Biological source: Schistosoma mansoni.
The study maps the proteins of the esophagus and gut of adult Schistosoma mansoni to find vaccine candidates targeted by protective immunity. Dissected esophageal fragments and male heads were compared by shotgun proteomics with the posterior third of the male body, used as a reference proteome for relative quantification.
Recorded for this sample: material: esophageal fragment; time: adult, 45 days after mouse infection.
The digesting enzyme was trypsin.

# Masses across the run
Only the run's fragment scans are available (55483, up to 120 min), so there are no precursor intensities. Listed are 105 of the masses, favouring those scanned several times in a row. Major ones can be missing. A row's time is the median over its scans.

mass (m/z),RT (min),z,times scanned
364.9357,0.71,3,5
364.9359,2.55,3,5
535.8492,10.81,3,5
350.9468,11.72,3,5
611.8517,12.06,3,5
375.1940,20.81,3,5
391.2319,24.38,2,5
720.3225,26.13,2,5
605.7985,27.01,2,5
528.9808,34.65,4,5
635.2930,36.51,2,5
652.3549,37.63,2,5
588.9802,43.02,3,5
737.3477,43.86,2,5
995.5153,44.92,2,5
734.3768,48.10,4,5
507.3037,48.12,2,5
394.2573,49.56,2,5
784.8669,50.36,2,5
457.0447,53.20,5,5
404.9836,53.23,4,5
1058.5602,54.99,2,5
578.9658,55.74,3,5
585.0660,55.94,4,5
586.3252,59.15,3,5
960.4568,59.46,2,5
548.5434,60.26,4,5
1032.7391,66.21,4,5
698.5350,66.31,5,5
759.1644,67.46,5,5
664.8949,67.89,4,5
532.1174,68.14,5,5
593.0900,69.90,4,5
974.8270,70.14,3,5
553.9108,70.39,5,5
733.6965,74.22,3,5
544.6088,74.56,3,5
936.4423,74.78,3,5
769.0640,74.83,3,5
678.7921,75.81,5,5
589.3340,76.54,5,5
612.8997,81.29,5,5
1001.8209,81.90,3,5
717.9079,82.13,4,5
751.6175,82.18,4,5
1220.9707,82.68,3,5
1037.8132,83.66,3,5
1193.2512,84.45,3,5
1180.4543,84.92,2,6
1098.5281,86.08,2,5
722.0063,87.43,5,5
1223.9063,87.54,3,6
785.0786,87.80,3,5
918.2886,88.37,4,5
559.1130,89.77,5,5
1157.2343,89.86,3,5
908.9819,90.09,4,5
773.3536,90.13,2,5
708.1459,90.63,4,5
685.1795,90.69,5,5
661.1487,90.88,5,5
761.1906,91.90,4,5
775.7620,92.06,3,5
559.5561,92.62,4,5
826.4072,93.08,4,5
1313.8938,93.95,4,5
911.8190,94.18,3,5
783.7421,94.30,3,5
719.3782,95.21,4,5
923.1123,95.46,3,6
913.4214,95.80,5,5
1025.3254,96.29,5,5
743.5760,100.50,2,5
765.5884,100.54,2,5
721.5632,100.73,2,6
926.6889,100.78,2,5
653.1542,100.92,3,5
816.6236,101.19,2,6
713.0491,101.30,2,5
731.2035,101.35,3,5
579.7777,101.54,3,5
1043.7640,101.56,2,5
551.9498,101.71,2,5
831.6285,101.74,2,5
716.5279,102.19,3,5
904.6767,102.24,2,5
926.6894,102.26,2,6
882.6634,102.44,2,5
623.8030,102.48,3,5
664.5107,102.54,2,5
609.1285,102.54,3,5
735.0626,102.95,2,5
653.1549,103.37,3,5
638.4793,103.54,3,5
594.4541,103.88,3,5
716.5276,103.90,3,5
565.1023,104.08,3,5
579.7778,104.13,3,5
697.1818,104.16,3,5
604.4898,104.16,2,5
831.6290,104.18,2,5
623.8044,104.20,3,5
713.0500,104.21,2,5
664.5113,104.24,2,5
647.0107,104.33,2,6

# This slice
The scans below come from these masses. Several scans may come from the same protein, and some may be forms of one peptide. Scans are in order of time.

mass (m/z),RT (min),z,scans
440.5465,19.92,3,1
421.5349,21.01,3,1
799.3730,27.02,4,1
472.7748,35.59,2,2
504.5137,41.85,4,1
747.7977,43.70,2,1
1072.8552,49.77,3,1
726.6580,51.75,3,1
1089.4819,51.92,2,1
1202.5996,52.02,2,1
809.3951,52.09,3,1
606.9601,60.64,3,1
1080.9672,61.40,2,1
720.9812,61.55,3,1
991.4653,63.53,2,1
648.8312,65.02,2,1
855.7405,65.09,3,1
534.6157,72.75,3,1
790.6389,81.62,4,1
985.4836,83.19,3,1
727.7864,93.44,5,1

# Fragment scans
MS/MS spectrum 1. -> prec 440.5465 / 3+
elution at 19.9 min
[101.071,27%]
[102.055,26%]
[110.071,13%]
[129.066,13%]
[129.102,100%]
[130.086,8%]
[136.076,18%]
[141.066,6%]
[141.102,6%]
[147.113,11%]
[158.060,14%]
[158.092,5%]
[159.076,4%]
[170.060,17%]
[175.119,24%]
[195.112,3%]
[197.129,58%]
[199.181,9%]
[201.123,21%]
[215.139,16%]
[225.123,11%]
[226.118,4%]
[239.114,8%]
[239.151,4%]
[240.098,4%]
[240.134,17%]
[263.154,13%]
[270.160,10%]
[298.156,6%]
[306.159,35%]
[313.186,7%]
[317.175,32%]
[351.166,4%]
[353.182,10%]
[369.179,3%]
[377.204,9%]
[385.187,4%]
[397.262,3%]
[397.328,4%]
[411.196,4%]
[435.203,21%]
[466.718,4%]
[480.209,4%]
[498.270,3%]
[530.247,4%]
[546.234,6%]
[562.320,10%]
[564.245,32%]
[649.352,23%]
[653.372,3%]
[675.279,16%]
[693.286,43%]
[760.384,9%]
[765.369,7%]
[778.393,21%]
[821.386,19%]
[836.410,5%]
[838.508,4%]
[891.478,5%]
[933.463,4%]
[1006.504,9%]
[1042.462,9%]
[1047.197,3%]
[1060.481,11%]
Annotation:
y1: 175.12
y2: 306.16
y3: 435.20
y4: 564.25
y5: 693.29
y6: 821.39
y6^2+: 411.20
y1-NH3: 158.09
y4-H2O: 546.23
y5-H2O: 675.28
y8-NH3: 1060.48
y8-H2O^2+: 530.25
b2-H2O: 225.12
b3-H2O: 353.18
a1: 102.06
a2: 215.14
imm Q: 101.07
Best match: ELQQKEEEMR
How sure: high, 99%
Other possibilities: none
Source protein: Septin-10 (SEPT10, A0A3Q0KDV9)
Likely also present: WKDIESGKTEK (3+, m/z 440.90): y1 147.11, y3 377.20, y5 562.32, y6 649.35, y7 778.39, y8 891.48, y9 1006.50

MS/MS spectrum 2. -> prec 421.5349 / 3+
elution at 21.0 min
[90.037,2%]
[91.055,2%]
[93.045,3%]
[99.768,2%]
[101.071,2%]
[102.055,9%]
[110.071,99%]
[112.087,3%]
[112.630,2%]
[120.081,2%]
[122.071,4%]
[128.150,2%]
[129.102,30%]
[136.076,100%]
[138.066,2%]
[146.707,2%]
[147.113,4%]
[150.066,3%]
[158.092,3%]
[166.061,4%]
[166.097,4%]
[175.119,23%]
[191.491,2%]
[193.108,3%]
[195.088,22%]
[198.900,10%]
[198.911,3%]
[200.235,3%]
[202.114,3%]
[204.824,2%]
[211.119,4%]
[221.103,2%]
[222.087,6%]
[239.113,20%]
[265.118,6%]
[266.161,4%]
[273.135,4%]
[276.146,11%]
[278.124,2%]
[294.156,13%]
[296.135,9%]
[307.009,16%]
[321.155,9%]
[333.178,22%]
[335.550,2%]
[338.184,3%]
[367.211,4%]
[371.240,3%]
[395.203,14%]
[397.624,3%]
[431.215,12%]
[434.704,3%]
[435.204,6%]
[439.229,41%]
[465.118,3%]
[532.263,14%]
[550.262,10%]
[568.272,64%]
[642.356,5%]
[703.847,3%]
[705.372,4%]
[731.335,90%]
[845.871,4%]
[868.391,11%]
Annotation:
y1: 175.12
y2: 338.18
y3: 439.23
y4: 568.27
y5: 731.34
y6: 868.39
y6^2+: 434.70
b2: 239.11
b3: 296.14
b4: 395.20
b5: 532.26
y1-NH3: 158.09
y2-NH3: 321.16
y4-H2O: 550.26
b2-H2O: 221.10
b3-H2O: 278.12
a2: 211.12
a4: 367.21
int HG: 195.09
int TY: 265.12
int HGV: 294.16
int HGVH: 431.22
imm E: 102.06
imm H: 110.07
imm R-NH3: 112.09
imm Y: 136.08
Best match: THGVHYETYR
How sure: high, 99%
Other possibilities: none
Source protein: Septin-10 (SEPT10, A0A3Q0KDV9)

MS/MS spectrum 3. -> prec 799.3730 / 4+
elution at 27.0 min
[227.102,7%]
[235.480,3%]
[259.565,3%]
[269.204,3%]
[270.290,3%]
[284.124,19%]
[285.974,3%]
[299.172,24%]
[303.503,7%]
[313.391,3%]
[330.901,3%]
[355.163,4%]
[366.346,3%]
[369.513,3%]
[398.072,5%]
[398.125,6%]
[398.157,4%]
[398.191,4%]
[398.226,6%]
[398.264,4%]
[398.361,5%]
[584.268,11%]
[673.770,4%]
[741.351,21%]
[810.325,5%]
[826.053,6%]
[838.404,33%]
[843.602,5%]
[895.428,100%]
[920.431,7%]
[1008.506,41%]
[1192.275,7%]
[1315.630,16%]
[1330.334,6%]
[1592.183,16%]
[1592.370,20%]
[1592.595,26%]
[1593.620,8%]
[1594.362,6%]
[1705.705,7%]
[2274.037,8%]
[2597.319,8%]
Annotation: -
Best match: no confident match

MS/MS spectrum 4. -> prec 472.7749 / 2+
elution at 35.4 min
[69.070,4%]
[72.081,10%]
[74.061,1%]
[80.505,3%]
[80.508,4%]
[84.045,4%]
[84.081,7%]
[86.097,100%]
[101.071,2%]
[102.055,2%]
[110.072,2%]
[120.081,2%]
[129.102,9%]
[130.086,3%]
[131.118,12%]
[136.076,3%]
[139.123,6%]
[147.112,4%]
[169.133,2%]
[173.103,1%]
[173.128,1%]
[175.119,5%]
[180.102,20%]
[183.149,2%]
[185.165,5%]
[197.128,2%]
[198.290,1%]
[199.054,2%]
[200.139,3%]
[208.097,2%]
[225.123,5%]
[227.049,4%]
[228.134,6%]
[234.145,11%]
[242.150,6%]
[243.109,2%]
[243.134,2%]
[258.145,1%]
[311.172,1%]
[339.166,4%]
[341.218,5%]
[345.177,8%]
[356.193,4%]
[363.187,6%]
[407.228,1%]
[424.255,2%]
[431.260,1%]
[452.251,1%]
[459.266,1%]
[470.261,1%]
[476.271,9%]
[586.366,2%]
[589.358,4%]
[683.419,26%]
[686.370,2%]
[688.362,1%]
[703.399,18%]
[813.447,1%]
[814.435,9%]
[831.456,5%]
Annotation:
y1: 147.11
y2: 234.15
y3: 363.19
y4: 476.27
y5: 589.36
y6: 703.40
y7: 831.46
b2: 242.15
b3: 356.19
y1-H2O: 129.10
y1-NH3: 130.09
y3-H2O: 345.18
y6-NH3: 686.37
y7-H2O: 813.45
y7-NH3: 814.44
y7-H2O^2+: 407.23
b2-NH3: 225.12
b3-NH3: 339.17
b4-NH3: 452.25
int NL-CO: 200.14
int NL: 228.13
int QN: 243.11
int LE: 243.13
int NLL: 341.22
int NLLE: 470.26
imm E-H2O: 84.05
imm K-NH3: 84.08
imm L/I: 86.10
imm Q: 101.07
imm E: 102.06
Best match: IQNLLESK
How sure: high, 99%
Other possibilities: none
Source protein: glycogenin glucosyltransferase (A0A3Q0KC44)

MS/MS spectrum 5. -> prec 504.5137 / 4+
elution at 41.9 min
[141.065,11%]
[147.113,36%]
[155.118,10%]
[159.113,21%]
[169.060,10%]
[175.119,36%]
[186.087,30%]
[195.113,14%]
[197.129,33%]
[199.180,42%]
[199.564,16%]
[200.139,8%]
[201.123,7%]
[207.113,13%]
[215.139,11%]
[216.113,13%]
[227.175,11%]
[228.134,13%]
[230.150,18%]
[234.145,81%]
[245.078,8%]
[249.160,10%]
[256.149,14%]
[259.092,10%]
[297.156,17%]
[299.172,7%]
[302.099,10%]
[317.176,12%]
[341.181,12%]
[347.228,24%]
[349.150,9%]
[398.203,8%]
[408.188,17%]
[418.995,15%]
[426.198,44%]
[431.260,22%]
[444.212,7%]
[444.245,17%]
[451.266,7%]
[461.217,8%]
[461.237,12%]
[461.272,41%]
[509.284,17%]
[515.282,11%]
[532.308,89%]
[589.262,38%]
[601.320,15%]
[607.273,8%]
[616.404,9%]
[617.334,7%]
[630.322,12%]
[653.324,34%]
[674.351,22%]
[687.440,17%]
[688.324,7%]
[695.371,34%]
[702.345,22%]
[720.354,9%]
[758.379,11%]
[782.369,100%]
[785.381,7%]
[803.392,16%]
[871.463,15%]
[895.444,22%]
Annotation:
y1: 147.11
y2: 234.15
y3: 347.23
y4: 461.27
y5: 532.31
y6: 695.37
b4: 444.21
b5: 607.27
b6: 720.35
y4-NH3: 444.25
y5-NH3: 515.28
b2-H2O: 169.06
b3-H2O: 297.16
b4-H2O: 426.20
b5-H2O: 589.26
b6-H2O: 702.35
b7-H2O: 803.39
int AN: 186.09
int IT-H2O: 197.13
int NL-CO: 200.14
int LS: 201.12
int IT: 215.14
int NL: 228.13
int TK: 230.15
int EE: 259.09
int ANL: 299.17
int YAN: 349.15
Best match: EGKEYITKEELYANLSK
How sure: high, 99%
Other possibilities: none
Source protein: Spectrin alpha chain (A0A5K4F8H0)

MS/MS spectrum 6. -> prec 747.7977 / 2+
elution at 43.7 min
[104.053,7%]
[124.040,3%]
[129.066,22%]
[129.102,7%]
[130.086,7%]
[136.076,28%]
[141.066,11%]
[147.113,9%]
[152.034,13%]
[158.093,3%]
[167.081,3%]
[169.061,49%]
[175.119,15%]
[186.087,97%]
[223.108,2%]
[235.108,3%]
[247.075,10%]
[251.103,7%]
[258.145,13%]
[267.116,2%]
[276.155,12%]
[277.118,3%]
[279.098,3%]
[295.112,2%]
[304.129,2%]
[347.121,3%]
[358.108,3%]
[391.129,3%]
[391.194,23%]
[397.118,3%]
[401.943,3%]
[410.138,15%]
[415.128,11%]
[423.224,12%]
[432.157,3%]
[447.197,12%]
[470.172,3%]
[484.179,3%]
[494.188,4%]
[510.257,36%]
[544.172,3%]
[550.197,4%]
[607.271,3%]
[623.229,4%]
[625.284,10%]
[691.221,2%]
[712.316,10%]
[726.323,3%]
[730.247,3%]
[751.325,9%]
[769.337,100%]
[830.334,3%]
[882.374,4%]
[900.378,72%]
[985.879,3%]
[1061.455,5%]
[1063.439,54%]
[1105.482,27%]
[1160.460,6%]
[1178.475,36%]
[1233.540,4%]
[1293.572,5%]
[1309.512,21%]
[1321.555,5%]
Annotation:
y1: 147.11
y2: 276.16
y3: 423.22
y4: 510.26
y5: 625.28
y6: 712.32
y7: 769.34
y8: 900.38
y9: 1063.44
y10: 1178.48
y11: 1309.51
b2: 186.09
b4: 432.16
y1-H2O: 129.10
y1-NH3: 130.09
y2-H2O: 258.15
y5-H2O: 607.27
y7-H2O: 751.33
y8-H2O: 882.37
y10-H2O: 1160.46
b2-NH3: 169.06
b4-NH3: 415.13
a2: 158.09
int SF: 235.11
int MD: 247.08
int DY-CO: 251.10
int YM-CO: 267.12
int FE: 277.12
int DY: 279.10
int YM: 295.11
int GSDS: 347.12
int MGSD: 391.13
int MDY: 410.14
imm M: 104.05
imm Y: 136.08
Best match: GQMDYMGSDSFEK
How sure: high, 99%
Other possibilities: none
Source protein: glycogenin glucosyltransferase (A0A3Q0KC44)

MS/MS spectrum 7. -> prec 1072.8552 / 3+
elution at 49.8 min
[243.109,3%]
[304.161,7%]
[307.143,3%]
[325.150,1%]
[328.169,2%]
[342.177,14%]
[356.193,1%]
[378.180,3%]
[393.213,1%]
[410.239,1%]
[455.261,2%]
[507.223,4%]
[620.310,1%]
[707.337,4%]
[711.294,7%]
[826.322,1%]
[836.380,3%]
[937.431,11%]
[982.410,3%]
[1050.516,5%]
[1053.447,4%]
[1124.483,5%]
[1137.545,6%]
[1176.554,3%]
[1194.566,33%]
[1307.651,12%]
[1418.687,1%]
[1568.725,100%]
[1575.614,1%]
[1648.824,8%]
Annotation:
y9: 1137.55
Best match: MTQRDVFLNRSEMMNLLMYLPTWNGR
How sure: low, 55%
Other possibilities: something unlisted, low, 45%
Source protein: DNA-directed RNA polymerase subunit (A0A3Q0KQP2), if the peptide is right

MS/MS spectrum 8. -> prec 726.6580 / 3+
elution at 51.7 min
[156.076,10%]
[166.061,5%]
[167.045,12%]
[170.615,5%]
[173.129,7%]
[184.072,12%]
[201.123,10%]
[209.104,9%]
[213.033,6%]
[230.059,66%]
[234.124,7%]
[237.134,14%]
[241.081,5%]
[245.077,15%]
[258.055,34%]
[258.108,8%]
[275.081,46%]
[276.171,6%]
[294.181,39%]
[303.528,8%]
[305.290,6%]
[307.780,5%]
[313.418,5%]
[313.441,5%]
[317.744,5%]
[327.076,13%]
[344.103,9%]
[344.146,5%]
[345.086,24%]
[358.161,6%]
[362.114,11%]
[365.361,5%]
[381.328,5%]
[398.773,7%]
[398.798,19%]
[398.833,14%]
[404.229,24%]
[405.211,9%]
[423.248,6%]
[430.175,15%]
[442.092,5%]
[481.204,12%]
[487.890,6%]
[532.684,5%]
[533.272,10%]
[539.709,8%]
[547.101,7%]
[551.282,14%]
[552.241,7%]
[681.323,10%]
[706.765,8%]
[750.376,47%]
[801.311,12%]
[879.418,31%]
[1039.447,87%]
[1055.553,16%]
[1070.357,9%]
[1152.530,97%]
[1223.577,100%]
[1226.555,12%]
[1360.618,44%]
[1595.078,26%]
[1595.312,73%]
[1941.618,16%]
Annotation:
y2: 294.18
y4: 551.28
y6: 750.38
y7: 879.42
y8: 1039.45
y9: 1152.53
y10: 1223.58
y11: 1360.62
b2: 275.08
b3: 362.11
y2-H2O: 276.17
y3-H2O: 404.23
y3-NH3: 405.21
y4-H2O: 533.27
b2-NH3: 258.06
b3-H2O: 344.10
b3-NH3: 345.09
b7-NH3: 801.31
int SL-CO: 173.13
int SL: 201.12
int HA: 209.10
int VH: 237.13
int DE: 245.08
int QE: 258.11
int DEV: 344.15
int LDE: 358.16
int DEVH: 481.20
Best match: C(cam)NSLDEVHALC(cam)EAQEQFK
How sure: high, 99%
Other possibilities: none
Source protein: Spectrin alpha chain (A0A5K4F8H0)

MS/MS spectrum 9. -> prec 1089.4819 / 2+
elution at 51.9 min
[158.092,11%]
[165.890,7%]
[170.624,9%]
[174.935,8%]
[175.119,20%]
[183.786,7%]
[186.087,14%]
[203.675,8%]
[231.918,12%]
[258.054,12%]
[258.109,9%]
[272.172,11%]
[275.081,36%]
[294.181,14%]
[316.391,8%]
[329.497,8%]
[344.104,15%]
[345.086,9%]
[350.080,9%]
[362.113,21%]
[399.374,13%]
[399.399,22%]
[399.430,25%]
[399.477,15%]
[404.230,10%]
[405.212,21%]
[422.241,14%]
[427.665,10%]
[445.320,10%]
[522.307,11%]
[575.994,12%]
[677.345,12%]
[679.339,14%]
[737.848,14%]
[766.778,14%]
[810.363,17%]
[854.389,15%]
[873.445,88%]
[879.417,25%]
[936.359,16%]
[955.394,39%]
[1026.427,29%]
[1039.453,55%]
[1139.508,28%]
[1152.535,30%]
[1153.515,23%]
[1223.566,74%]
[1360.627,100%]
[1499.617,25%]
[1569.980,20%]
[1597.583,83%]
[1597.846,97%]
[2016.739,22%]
Same neutral mass as scan 8, in a different charge state and at about the same time. Recurring here: that scan's b2, b3, y2, y7, y8, y9, y10 and y11.
Annotation:
y2: 294.18
y3: 422.24
y5: 679.34
y7: 879.42
y8: 1039.45
y9: 1152.54
y10: 1223.57
y11: 1360.63
b2: 275.08
b3: 362.11
b8: 955.39
b9: 1026.43
b10: 1139.51
b13: 1499.62
y3-H2O: 404.23
y3-NH3: 405.21
b2-NH3: 258.05
b3-H2O: 344.10
b3-NH3: 345.09
int QE: 258.11
Best match: C(cam)NSLDEVHALC(cam)EAQEQFK
How sure: high, 99%
Other possibilities: none
Source protein: Spectrin alpha chain (A0A5K4F8H0)

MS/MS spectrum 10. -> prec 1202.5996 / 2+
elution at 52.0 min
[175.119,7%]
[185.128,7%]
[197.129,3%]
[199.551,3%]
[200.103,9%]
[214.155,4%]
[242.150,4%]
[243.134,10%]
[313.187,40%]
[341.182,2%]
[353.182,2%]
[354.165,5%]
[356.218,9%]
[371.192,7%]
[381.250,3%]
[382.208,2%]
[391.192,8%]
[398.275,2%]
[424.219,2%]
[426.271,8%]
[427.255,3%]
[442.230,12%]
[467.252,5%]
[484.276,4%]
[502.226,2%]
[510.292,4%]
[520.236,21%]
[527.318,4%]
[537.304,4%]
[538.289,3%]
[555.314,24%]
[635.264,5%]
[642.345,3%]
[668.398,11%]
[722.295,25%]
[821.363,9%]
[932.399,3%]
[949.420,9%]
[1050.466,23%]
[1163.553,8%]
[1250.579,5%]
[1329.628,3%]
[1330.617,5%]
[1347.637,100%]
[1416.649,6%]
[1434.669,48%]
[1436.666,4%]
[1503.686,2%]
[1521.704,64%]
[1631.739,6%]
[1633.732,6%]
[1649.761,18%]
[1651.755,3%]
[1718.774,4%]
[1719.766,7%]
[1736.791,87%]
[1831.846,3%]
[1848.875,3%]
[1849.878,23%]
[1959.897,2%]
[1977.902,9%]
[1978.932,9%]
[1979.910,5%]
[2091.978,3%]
Annotation:
y1: 175.12
y3: 391.19
y4: 520.24
y5: 635.26
y6: 722.30
y7: 821.36
y8: 949.42
y9: 1050.47
y10: 1163.55
y11: 1250.58
y12: 1347.64
y13: 1434.67
y14: 1521.70
y15: 1649.76
y16: 1736.79
y17: 1849.88
y18: 1978.93
b2: 185.13
b3: 313.19
b4: 426.27
b5: 555.31
b6: 668.40
y4-H2O: 502.23
y8-NH3: 932.40
y12-H2O: 1329.63
y12-NH3: 1330.62
y13-H2O: 1416.65
y14-H2O: 1503.69
y15-H2O: 1631.74
y16-H2O: 1718.77
y16-NH3: 1719.77
b5-H2O: 537.30
b5-NH3: 538.29
a4: 398.28
a5: 527.32
int AQ: 200.10
int QI-CO: 214.16
int QI: 242.15
int IE: 243.13
int QIE-H2O: 353.18
int IEI: 356.22
int QIE: 371.19
int AQIE: 442.23
int QIEI: 484.28
Best match: LAQIEISQSSPSLTQVSDESER
How sure: high, 99%
Other possibilities: none
Source protein: glycogenin glucosyltransferase (A0A3Q0KC44)

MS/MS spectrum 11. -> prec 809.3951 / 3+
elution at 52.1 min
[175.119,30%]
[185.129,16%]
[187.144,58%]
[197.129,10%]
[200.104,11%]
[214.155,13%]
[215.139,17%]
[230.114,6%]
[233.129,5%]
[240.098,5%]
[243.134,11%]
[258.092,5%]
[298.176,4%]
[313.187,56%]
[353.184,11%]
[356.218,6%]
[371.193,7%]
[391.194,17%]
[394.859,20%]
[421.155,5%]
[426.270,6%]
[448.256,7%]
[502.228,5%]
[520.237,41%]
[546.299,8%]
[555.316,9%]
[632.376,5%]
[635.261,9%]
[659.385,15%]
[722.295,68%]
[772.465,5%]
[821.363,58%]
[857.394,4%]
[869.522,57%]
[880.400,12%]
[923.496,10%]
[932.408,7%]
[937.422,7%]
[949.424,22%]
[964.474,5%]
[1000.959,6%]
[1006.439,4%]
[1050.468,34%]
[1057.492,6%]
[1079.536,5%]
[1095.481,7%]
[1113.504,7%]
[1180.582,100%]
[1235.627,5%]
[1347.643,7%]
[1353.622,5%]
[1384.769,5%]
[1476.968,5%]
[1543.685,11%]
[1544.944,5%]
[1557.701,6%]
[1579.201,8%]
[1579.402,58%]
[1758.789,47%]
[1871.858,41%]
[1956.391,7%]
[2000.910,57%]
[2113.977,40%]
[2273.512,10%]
Annotation: -
Best match: unknown

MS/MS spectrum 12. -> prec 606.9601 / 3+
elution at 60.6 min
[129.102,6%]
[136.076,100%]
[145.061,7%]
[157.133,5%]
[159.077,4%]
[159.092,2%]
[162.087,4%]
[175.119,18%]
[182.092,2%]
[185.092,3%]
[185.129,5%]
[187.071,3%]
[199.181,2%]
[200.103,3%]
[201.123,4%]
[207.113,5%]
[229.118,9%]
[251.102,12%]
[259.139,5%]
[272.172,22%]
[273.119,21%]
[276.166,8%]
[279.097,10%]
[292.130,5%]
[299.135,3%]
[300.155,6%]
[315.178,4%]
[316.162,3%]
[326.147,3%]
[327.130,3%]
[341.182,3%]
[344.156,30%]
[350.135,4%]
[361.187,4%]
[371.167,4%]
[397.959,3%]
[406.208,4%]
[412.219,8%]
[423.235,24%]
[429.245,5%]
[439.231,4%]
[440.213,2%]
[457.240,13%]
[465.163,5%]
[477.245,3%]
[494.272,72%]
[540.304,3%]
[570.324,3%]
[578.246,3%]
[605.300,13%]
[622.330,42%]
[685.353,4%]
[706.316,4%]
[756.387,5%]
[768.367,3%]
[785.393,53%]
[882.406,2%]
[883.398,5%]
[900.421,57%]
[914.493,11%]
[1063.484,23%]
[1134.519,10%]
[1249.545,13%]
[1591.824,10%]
Annotation:
y1: 175.12
y2: 276.17
y3: 423.24
y4: 494.27
y5: 622.33
y6: 785.39
y7: 900.42
y8: 1063.48
y9: 1134.52
y10: 1249.55
b2: 145.06
b3: 273.12
b4: 344.16
b5: 457.24
b6: 570.32
b7: 685.35
b8: 756.39
y2-NH3: 259.14
y3-NH3: 406.21
y4-NH3: 477.25
y5-NH3: 605.30
y6-NH3: 768.37
y7-H2O: 882.41
y7-NH3: 883.40
b4-H2O: 326.15
b4-NH3: 327.13
b5-H2O: 439.23
b5-NH3: 440.21
a4: 316.16
a5: 429.25
int AI-CO: 157.13
int DA-CO: 159.08
int AI: 185.13
int DA: 187.07
int QA: 200.10
int LD-CO: 201.12
int LD: 229.12
int YD-CO: 251.10
int YD: 279.10
int YQ: 292.13
int LDA: 300.16
int DAY: 350.14
int DAYD: 465.16
imm Y: 136.08
Best match: SGQAILDAYDYQAFTR
How sure: high, 99%
Other possibilities: none
Source protein: Spectrin alpha chain (A0A5K4F8H0)

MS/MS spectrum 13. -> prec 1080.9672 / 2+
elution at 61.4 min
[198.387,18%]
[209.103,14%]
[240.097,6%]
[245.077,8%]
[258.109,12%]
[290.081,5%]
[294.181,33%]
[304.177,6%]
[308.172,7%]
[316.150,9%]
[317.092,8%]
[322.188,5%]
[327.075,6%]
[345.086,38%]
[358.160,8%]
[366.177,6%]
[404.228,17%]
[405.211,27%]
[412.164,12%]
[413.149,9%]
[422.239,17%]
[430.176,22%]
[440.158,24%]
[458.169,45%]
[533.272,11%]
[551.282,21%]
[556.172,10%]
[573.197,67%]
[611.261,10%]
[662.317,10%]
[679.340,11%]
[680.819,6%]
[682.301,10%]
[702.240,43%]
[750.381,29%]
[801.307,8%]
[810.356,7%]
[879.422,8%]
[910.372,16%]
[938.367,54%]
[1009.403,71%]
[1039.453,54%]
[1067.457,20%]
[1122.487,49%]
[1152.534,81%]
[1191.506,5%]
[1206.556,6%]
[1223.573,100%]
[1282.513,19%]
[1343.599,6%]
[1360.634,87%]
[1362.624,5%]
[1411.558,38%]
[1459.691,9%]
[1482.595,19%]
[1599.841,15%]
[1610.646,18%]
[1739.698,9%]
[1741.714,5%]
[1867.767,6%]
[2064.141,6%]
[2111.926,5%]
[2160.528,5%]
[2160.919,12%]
Compared with scan 9, the neutral mass is about 17.03 Da lighter. Recurring here: that scan's y2, y3, y5, y7, y8, y9, y10 and y11. Moved by the same mass: scan 9's b3 to 345.09, b8 to 938.37, b9 to 1009.40, b10 to 1122.49, b13 to 1482.60.
Annotation:
y2: 294.18
y3: 422.24
y4: 551.28
y5: 679.34
y6: 750.38
y7: 879.42
y8: 1039.45
y9: 1152.53
y10: 1223.57
y11: 1360.63
y11^2+: 680.82
y12: 1459.69
b3: 345.09
b4: 458.17
b5: 573.20
b6: 702.24
b7: 801.31
b8: 938.37
b9: 1009.40
b10: 1122.49
b11: 1282.51
b12: 1411.56
b13: 1482.60
b14: 1610.65
b15: 1739.70
b16: 1867.77
y3-H2O: 404.23
y3-NH3: 405.21
y4-H2O: 533.27
y5-NH3: 662.32
y11-NH3: 1343.60
b3-H2O: 327.08
b4-H2O: 440.16
b5-NH3: 556.17
a3: 317.09
a4: 430.18
a8: 910.37
precursor: 2160.92
int HA: 209.10
int QE-H2O: 240.10
int DE: 245.08
int QE: 258.11
int C(cam)E: 290.08
int VHA: 308.17
int SLD: 316.15
int HAL: 322.19
int LDE: 358.16
int EVH: 366.18
Best match: C(cam)N(-nh3)SLDEVHALC(cam)EAQEQFK
How sure: medium, 75%
Other possibilities: something unlisted, very low, 25%
Source protein: Spectrin alpha chain (A0A5K4F8H0), if the peptide is right

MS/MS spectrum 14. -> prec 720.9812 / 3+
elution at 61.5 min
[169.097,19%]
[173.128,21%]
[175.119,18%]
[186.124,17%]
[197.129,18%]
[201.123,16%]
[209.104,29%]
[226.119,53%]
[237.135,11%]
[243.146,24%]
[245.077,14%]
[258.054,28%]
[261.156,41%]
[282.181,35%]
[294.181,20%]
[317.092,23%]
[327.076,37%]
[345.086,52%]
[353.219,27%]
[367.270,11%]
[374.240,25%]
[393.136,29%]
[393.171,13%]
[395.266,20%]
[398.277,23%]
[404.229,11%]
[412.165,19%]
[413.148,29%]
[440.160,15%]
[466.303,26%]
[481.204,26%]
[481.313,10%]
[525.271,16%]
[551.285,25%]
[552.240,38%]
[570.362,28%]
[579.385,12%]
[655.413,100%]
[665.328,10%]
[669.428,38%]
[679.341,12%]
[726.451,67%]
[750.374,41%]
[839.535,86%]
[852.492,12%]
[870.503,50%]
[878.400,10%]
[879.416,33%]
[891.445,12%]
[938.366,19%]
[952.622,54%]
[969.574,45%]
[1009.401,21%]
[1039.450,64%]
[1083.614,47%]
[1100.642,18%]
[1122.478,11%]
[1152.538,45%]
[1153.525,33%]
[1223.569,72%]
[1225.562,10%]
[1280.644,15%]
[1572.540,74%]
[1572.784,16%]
Compared with scan 9, this peptide measures about 17.03 Da lighter. Recurring here: scan 9's y2, y5, y7, y8, y9 and y10. Shifted by that mass: scan 9's b2 to 258.05, b3 to 345.09, b8 to 938.37, b9 to 1009.40, b10 to 1122.48.
Annotation:
y2: 294.18
y4: 551.29
y5: 679.34
y6: 750.37
y7: 879.42
y8: 1039.45
y9: 1152.54
y10: 1223.57
b2: 258.05
b3: 345.09
b8: 938.37
b9: 1009.40
b10: 1122.48
y3-H2O: 404.23
b3-H2O: 327.08
b4-H2O: 440.16
a3: 317.09
int DEVH: 481.20
Best match: C(cam)N(-nh3)SLDEVHALC(cam)EAQEQFK
How sure: medium, 75%
Other possibilities: something unlisted, very low, 25%
Source protein: Spectrin alpha chain (A0A5K4F8H0), if the peptide is right

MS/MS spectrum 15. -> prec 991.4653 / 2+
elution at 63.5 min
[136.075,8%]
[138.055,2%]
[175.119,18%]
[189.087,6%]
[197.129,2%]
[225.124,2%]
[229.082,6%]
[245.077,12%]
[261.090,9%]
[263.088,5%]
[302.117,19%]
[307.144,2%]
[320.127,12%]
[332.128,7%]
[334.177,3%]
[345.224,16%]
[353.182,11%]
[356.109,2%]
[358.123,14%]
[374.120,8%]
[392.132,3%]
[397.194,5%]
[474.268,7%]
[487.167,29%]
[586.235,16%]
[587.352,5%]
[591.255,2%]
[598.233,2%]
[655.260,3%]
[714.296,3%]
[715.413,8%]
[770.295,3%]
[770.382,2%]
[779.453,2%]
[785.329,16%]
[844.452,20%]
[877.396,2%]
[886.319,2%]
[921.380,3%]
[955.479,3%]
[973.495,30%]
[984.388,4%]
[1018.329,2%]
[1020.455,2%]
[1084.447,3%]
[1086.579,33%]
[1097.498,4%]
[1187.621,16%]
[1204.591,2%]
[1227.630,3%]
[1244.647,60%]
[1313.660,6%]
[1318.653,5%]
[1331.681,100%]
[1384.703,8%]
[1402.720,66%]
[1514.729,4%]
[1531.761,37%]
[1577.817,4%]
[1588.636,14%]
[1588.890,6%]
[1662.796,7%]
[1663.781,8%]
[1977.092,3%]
Annotation:
y1: 175.12
y3: 345.22
y4: 474.27
y5: 587.35
y6: 715.41
y7: 844.45
y8: 973.50
y9: 1086.58
y10: 1187.62
y11: 1244.65
y12: 1331.68
y13: 1402.72
y14: 1531.76
y15: 1662.80
b2: 189.09
b3: 320.13
y8-H2O: 955.48
y11-NH3: 1227.63
y12-H2O: 1313.66
y13-H2O: 1384.70
y14-NH3: 1514.73
b3-H2O: 302.12
int ME: 261.09
int MM: 263.09
int MEA: 332.13
int MME-H2O: 374.12
int MME: 392.13
Best match: TSMMEASGTLEEQLEGIR
How sure: high, 99%
Other possibilities: none
Source protein: Spectrin alpha chain (A0A5K4F8H0)

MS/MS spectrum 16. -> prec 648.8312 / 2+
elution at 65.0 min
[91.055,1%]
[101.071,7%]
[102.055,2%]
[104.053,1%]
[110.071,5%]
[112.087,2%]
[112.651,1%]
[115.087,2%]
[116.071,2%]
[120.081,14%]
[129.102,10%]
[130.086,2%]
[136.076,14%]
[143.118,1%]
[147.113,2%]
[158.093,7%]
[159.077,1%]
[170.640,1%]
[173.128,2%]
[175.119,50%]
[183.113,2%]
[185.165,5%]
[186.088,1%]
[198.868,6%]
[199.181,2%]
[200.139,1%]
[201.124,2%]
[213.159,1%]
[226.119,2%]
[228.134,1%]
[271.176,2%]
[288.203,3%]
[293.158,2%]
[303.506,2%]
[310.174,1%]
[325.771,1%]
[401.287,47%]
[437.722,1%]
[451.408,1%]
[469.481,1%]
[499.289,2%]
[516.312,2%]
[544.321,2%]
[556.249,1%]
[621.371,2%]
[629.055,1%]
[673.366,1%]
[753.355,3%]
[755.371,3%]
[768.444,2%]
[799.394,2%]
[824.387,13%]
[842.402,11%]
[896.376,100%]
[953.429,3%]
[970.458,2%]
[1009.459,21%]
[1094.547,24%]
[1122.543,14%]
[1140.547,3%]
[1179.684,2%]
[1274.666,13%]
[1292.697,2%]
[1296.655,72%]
Annotation:
y1: 175.12
y2: 288.20
y9: 1140.55
b8: 1009.46
b9: 1122.54
y1-NH3: 158.09
y2-NH3: 271.18
a9: 1094.55
precursor: 1296.66
imm Q: 101.07
imm E: 102.06
imm M: 104.05
imm R-NH3: 112.09
imm F: 120.08
Best match: REFVMMQSLR
How sure: very low, 25%
Other possibilities: something unlisted, medium, 75%
Source protein: non-specific serine/threonine protein kinase (A0A3Q0KF34), if the peptide is right

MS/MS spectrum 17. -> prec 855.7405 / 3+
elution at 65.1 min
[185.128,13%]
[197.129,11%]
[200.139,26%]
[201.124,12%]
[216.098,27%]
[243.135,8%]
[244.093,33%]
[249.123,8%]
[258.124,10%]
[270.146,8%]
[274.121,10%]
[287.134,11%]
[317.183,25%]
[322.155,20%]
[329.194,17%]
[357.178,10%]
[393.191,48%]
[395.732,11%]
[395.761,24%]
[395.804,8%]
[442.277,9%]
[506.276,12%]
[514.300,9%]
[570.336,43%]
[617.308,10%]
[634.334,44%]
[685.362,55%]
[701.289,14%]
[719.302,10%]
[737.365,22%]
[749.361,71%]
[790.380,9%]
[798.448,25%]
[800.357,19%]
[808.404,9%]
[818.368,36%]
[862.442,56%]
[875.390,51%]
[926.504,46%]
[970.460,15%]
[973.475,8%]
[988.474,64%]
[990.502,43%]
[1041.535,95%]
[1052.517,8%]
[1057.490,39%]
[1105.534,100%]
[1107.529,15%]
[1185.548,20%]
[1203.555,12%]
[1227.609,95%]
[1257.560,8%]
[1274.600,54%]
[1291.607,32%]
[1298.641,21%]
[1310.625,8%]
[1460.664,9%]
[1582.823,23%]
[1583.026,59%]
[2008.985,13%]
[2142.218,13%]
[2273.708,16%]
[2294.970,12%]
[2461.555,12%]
Annotation:
y2: 322.16
y3: 393.19
y4: 506.28
y5: 634.33
y6: 749.36
y7: 862.44
y8: 990.50
y9: 1105.53
y10: 1291.61
b6: 719.30
b7: 818.37
b8: 875.39
b9: 988.47
b11: 1203.56
b12: 1274.60
b13: 1460.66
y3-CH4SO: 329.19
y4-CH4SO: 442.28
y5-CH4SO: 570.34
y5-NH3: 617.31
y6-CH4SO: 685.36
y7-CH4SO: 798.45
y8-CH4SO: 926.50
y8-NH3: 973.48
y9-CH4SO: 1041.54
y10-CH4SO: 1227.61
y11-CH4SO: 1298.64
b6-H2O: 701.29
b7-H2O: 800.36
b9-H2O: 970.46
b10-H2O: 1057.49
b11-H2O: 1185.55
b12-NH3: 1257.56
int LA: 185.13
int TV: 201.12
int SQ: 216.10
int DQ: 244.09
int AW: 258.12
int SQA: 287.13
int DQL: 357.18
Best match: YTEHSTVGLSQAWDQLDQLAM(ox)R
How sure: high, 99%
Other possibilities: none
Source protein: Spectrin alpha chain (A0A5K4F8H0)

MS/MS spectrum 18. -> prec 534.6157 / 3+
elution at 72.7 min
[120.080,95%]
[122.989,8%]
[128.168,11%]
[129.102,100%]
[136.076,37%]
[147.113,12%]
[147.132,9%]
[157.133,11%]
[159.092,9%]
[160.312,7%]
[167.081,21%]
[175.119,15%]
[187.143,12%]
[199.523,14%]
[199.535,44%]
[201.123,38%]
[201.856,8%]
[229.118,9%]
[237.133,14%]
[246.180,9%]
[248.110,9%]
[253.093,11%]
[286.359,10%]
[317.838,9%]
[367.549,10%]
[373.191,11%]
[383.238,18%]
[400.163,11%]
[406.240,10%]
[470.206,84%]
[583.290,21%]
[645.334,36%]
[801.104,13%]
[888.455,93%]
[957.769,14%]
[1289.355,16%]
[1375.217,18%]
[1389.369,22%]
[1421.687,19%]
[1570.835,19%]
Annotation:
y1: 147.11
y2: 246.18
y3: 383.24
y5: 645.33
y8: 888.46
b3: 373.19
y1-H2O: 129.10
b4-H2O: 470.21
b5-H2O: 583.29
int LD-CO: 201.12
int LD: 229.12
int HV: 237.13
int DH: 253.09
int FDH: 400.16
imm F: 120.08
Best match: QMLDIIGSVFDHVK
How sure: fairly high, 90%
Other possibilities: none
Source protein: glycogenin glucosyltransferase (A0A3Q0KC44)

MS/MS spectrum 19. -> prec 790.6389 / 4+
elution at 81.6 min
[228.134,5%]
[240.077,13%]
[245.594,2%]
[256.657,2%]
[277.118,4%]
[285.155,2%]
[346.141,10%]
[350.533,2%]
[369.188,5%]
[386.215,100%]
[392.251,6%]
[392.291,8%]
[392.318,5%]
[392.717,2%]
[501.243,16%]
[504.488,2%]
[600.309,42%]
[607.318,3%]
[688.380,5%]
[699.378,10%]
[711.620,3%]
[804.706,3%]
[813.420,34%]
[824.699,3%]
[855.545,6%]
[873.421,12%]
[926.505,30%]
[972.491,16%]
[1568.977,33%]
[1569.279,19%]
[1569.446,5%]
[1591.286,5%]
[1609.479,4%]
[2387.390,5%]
Annotation:
y3: 386.22
y4: 501.24
y5: 600.31
y6: 699.38
y7: 813.42
y8: 926.51
b6: 607.32
b8: 873.42
b9: 972.49
y3-NH3: 369.19
int QV: 228.13
int EF: 277.12
int GQV: 285.16
Best match: ALGHDLHEVGEGQVDAEFESILNVVDPNR
How sure: fairly high, 90%
Other possibilities: none
Source protein: Spectrin alpha chain (A0A5K4F8H0)

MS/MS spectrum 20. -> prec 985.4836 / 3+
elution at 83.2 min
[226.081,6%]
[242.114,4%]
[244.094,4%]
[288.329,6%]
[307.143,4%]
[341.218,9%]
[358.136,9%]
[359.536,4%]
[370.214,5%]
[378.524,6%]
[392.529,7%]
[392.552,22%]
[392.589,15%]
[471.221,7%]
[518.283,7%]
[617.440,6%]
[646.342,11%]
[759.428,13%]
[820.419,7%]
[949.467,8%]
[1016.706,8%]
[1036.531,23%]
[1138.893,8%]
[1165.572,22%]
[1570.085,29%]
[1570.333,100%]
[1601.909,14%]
Annotation:
y4: 518.28
y5: 646.34
y6: 759.43
y8: 1036.53
y9: 1165.57
b2: 244.09
b3: 358.14
b4: 471.22
b2-H2O: 226.08
Best match: ENNIKPVVDYIDNQFENYLQEELK
How sure: fairly high, 90%
Other possibilities: none
Source protein: Septin-10 (SEPT10, A0A3Q0KDV9)

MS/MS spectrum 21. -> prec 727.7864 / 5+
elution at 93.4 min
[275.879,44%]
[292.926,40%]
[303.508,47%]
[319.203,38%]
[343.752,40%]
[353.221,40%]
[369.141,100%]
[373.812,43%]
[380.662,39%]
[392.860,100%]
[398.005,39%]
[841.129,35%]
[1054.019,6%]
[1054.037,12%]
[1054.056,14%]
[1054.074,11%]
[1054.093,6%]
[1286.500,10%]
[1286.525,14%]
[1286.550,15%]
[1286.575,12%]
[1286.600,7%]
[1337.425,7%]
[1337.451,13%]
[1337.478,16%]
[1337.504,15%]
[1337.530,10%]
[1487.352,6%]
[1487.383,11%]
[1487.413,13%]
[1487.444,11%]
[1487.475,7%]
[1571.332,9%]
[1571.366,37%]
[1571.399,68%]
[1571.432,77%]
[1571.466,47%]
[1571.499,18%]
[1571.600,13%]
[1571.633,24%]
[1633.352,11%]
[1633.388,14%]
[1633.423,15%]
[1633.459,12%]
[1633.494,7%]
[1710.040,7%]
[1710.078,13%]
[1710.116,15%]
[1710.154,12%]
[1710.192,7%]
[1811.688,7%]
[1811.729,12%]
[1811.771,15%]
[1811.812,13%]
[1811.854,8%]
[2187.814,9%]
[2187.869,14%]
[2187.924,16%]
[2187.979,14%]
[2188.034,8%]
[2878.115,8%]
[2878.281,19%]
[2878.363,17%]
Annotation: -
Best match: unidentified

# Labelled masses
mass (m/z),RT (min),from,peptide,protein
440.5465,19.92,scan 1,ELQQKEEEMR,SEPT10
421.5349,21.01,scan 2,THGVHYETYR,SEPT10
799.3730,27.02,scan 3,not assigned,-
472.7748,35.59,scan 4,IQNLLESK,glycogenin glucosyltransferase (A0A3Q0KC44)
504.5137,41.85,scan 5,EGKEYITKEELYANLSK,Spectrin alpha chain (A0A5K4F8H0)
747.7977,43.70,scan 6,GQMDYMGSDSFEK,glycogenin glucosyltransferase (A0A3Q0KC44)
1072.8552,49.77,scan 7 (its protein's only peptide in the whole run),MTQRDVFLNRSEMMNLLMYLPTWNGR (uncertain),"DNA-directed RNA polymerase subunit (A0A3Q0KQP2), if the peptide is right (rests on one peptide)"
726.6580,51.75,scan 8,C(cam)NSLDEVHALC(cam)EAQEQFK,Spectrin alpha chain (A0A5K4F8H0)
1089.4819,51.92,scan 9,C(cam)NSLDEVHALC(cam)EAQEQFK,Spectrin alpha chain (A0A5K4F8H0)
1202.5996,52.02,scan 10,LAQIEISQSSPSLTQVSDESER,glycogenin glucosyltransferase (A0A3Q0KC44)
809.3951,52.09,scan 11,not assigned,-
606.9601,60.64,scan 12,SGQAILDAYDYQAFTR,Spectrin alpha chain (A0A5K4F8H0)
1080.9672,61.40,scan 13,C(cam)N(-nh3)SLDEVHALC(cam)EAQEQFK (uncertain),"Spectrin alpha chain (A0A5K4F8H0), if the peptide is right"
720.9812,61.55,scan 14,C(cam)N(-nh3)SLDEVHALC(cam)EAQEQFK (uncertain),"Spectrin alpha chain (A0A5K4F8H0), if the peptide is right"
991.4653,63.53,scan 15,TSMMEASGTLEEQLEGIR,Spectrin alpha chain (A0A5K4F8H0)
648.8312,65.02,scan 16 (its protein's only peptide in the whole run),REFVMMQSLR (only a guess),"non-specific serine/threonine protein kinase (A0A3Q0KF34), if the peptide is right (rests on one peptide)"
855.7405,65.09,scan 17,YTEHSTVGLSQAWDQLDQLAM(ox)R,Spectrin alpha chain (A0A5K4F8H0)
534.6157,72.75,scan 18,QMLDIIGSVFDHVK,glycogenin glucosyltransferase (A0A3Q0KC44)
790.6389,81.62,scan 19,ALGHDLHEVGEGQVDAEFESILNVVDPNR,Spectrin alpha chain (A0A5K4F8H0)
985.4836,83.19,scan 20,ENNIKPVVDYIDNQFENYLQEELK,SEPT10
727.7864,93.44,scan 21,not assigned,-

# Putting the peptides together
- Scans 1, 2 and 20: 3 peptides of Septin-10 (SEPT10, A0A3Q0KDV9). These scans cover residues 111-134, 289-298 and 329-338 of its 412 residues.
- Scans 4, 6, 10 and 18: 4 peptides of glycogenin glucosyltransferase (A0A3Q0KC44). These scans cover residues 45-58, 269-290 and 297-317 of its 320 residues.
- Scans 5, 8, 9, 12, 15, 17 and 19: 6 peptides of Spectrin alpha chain (A0A5K4F8H0). These scans cover residues 2067-2084, 2173-2190, 2223-2244, 2295-2323, 2360-2376 and 2393-2408 of its 2413 residues. Scans 13 and 14 may belong here too.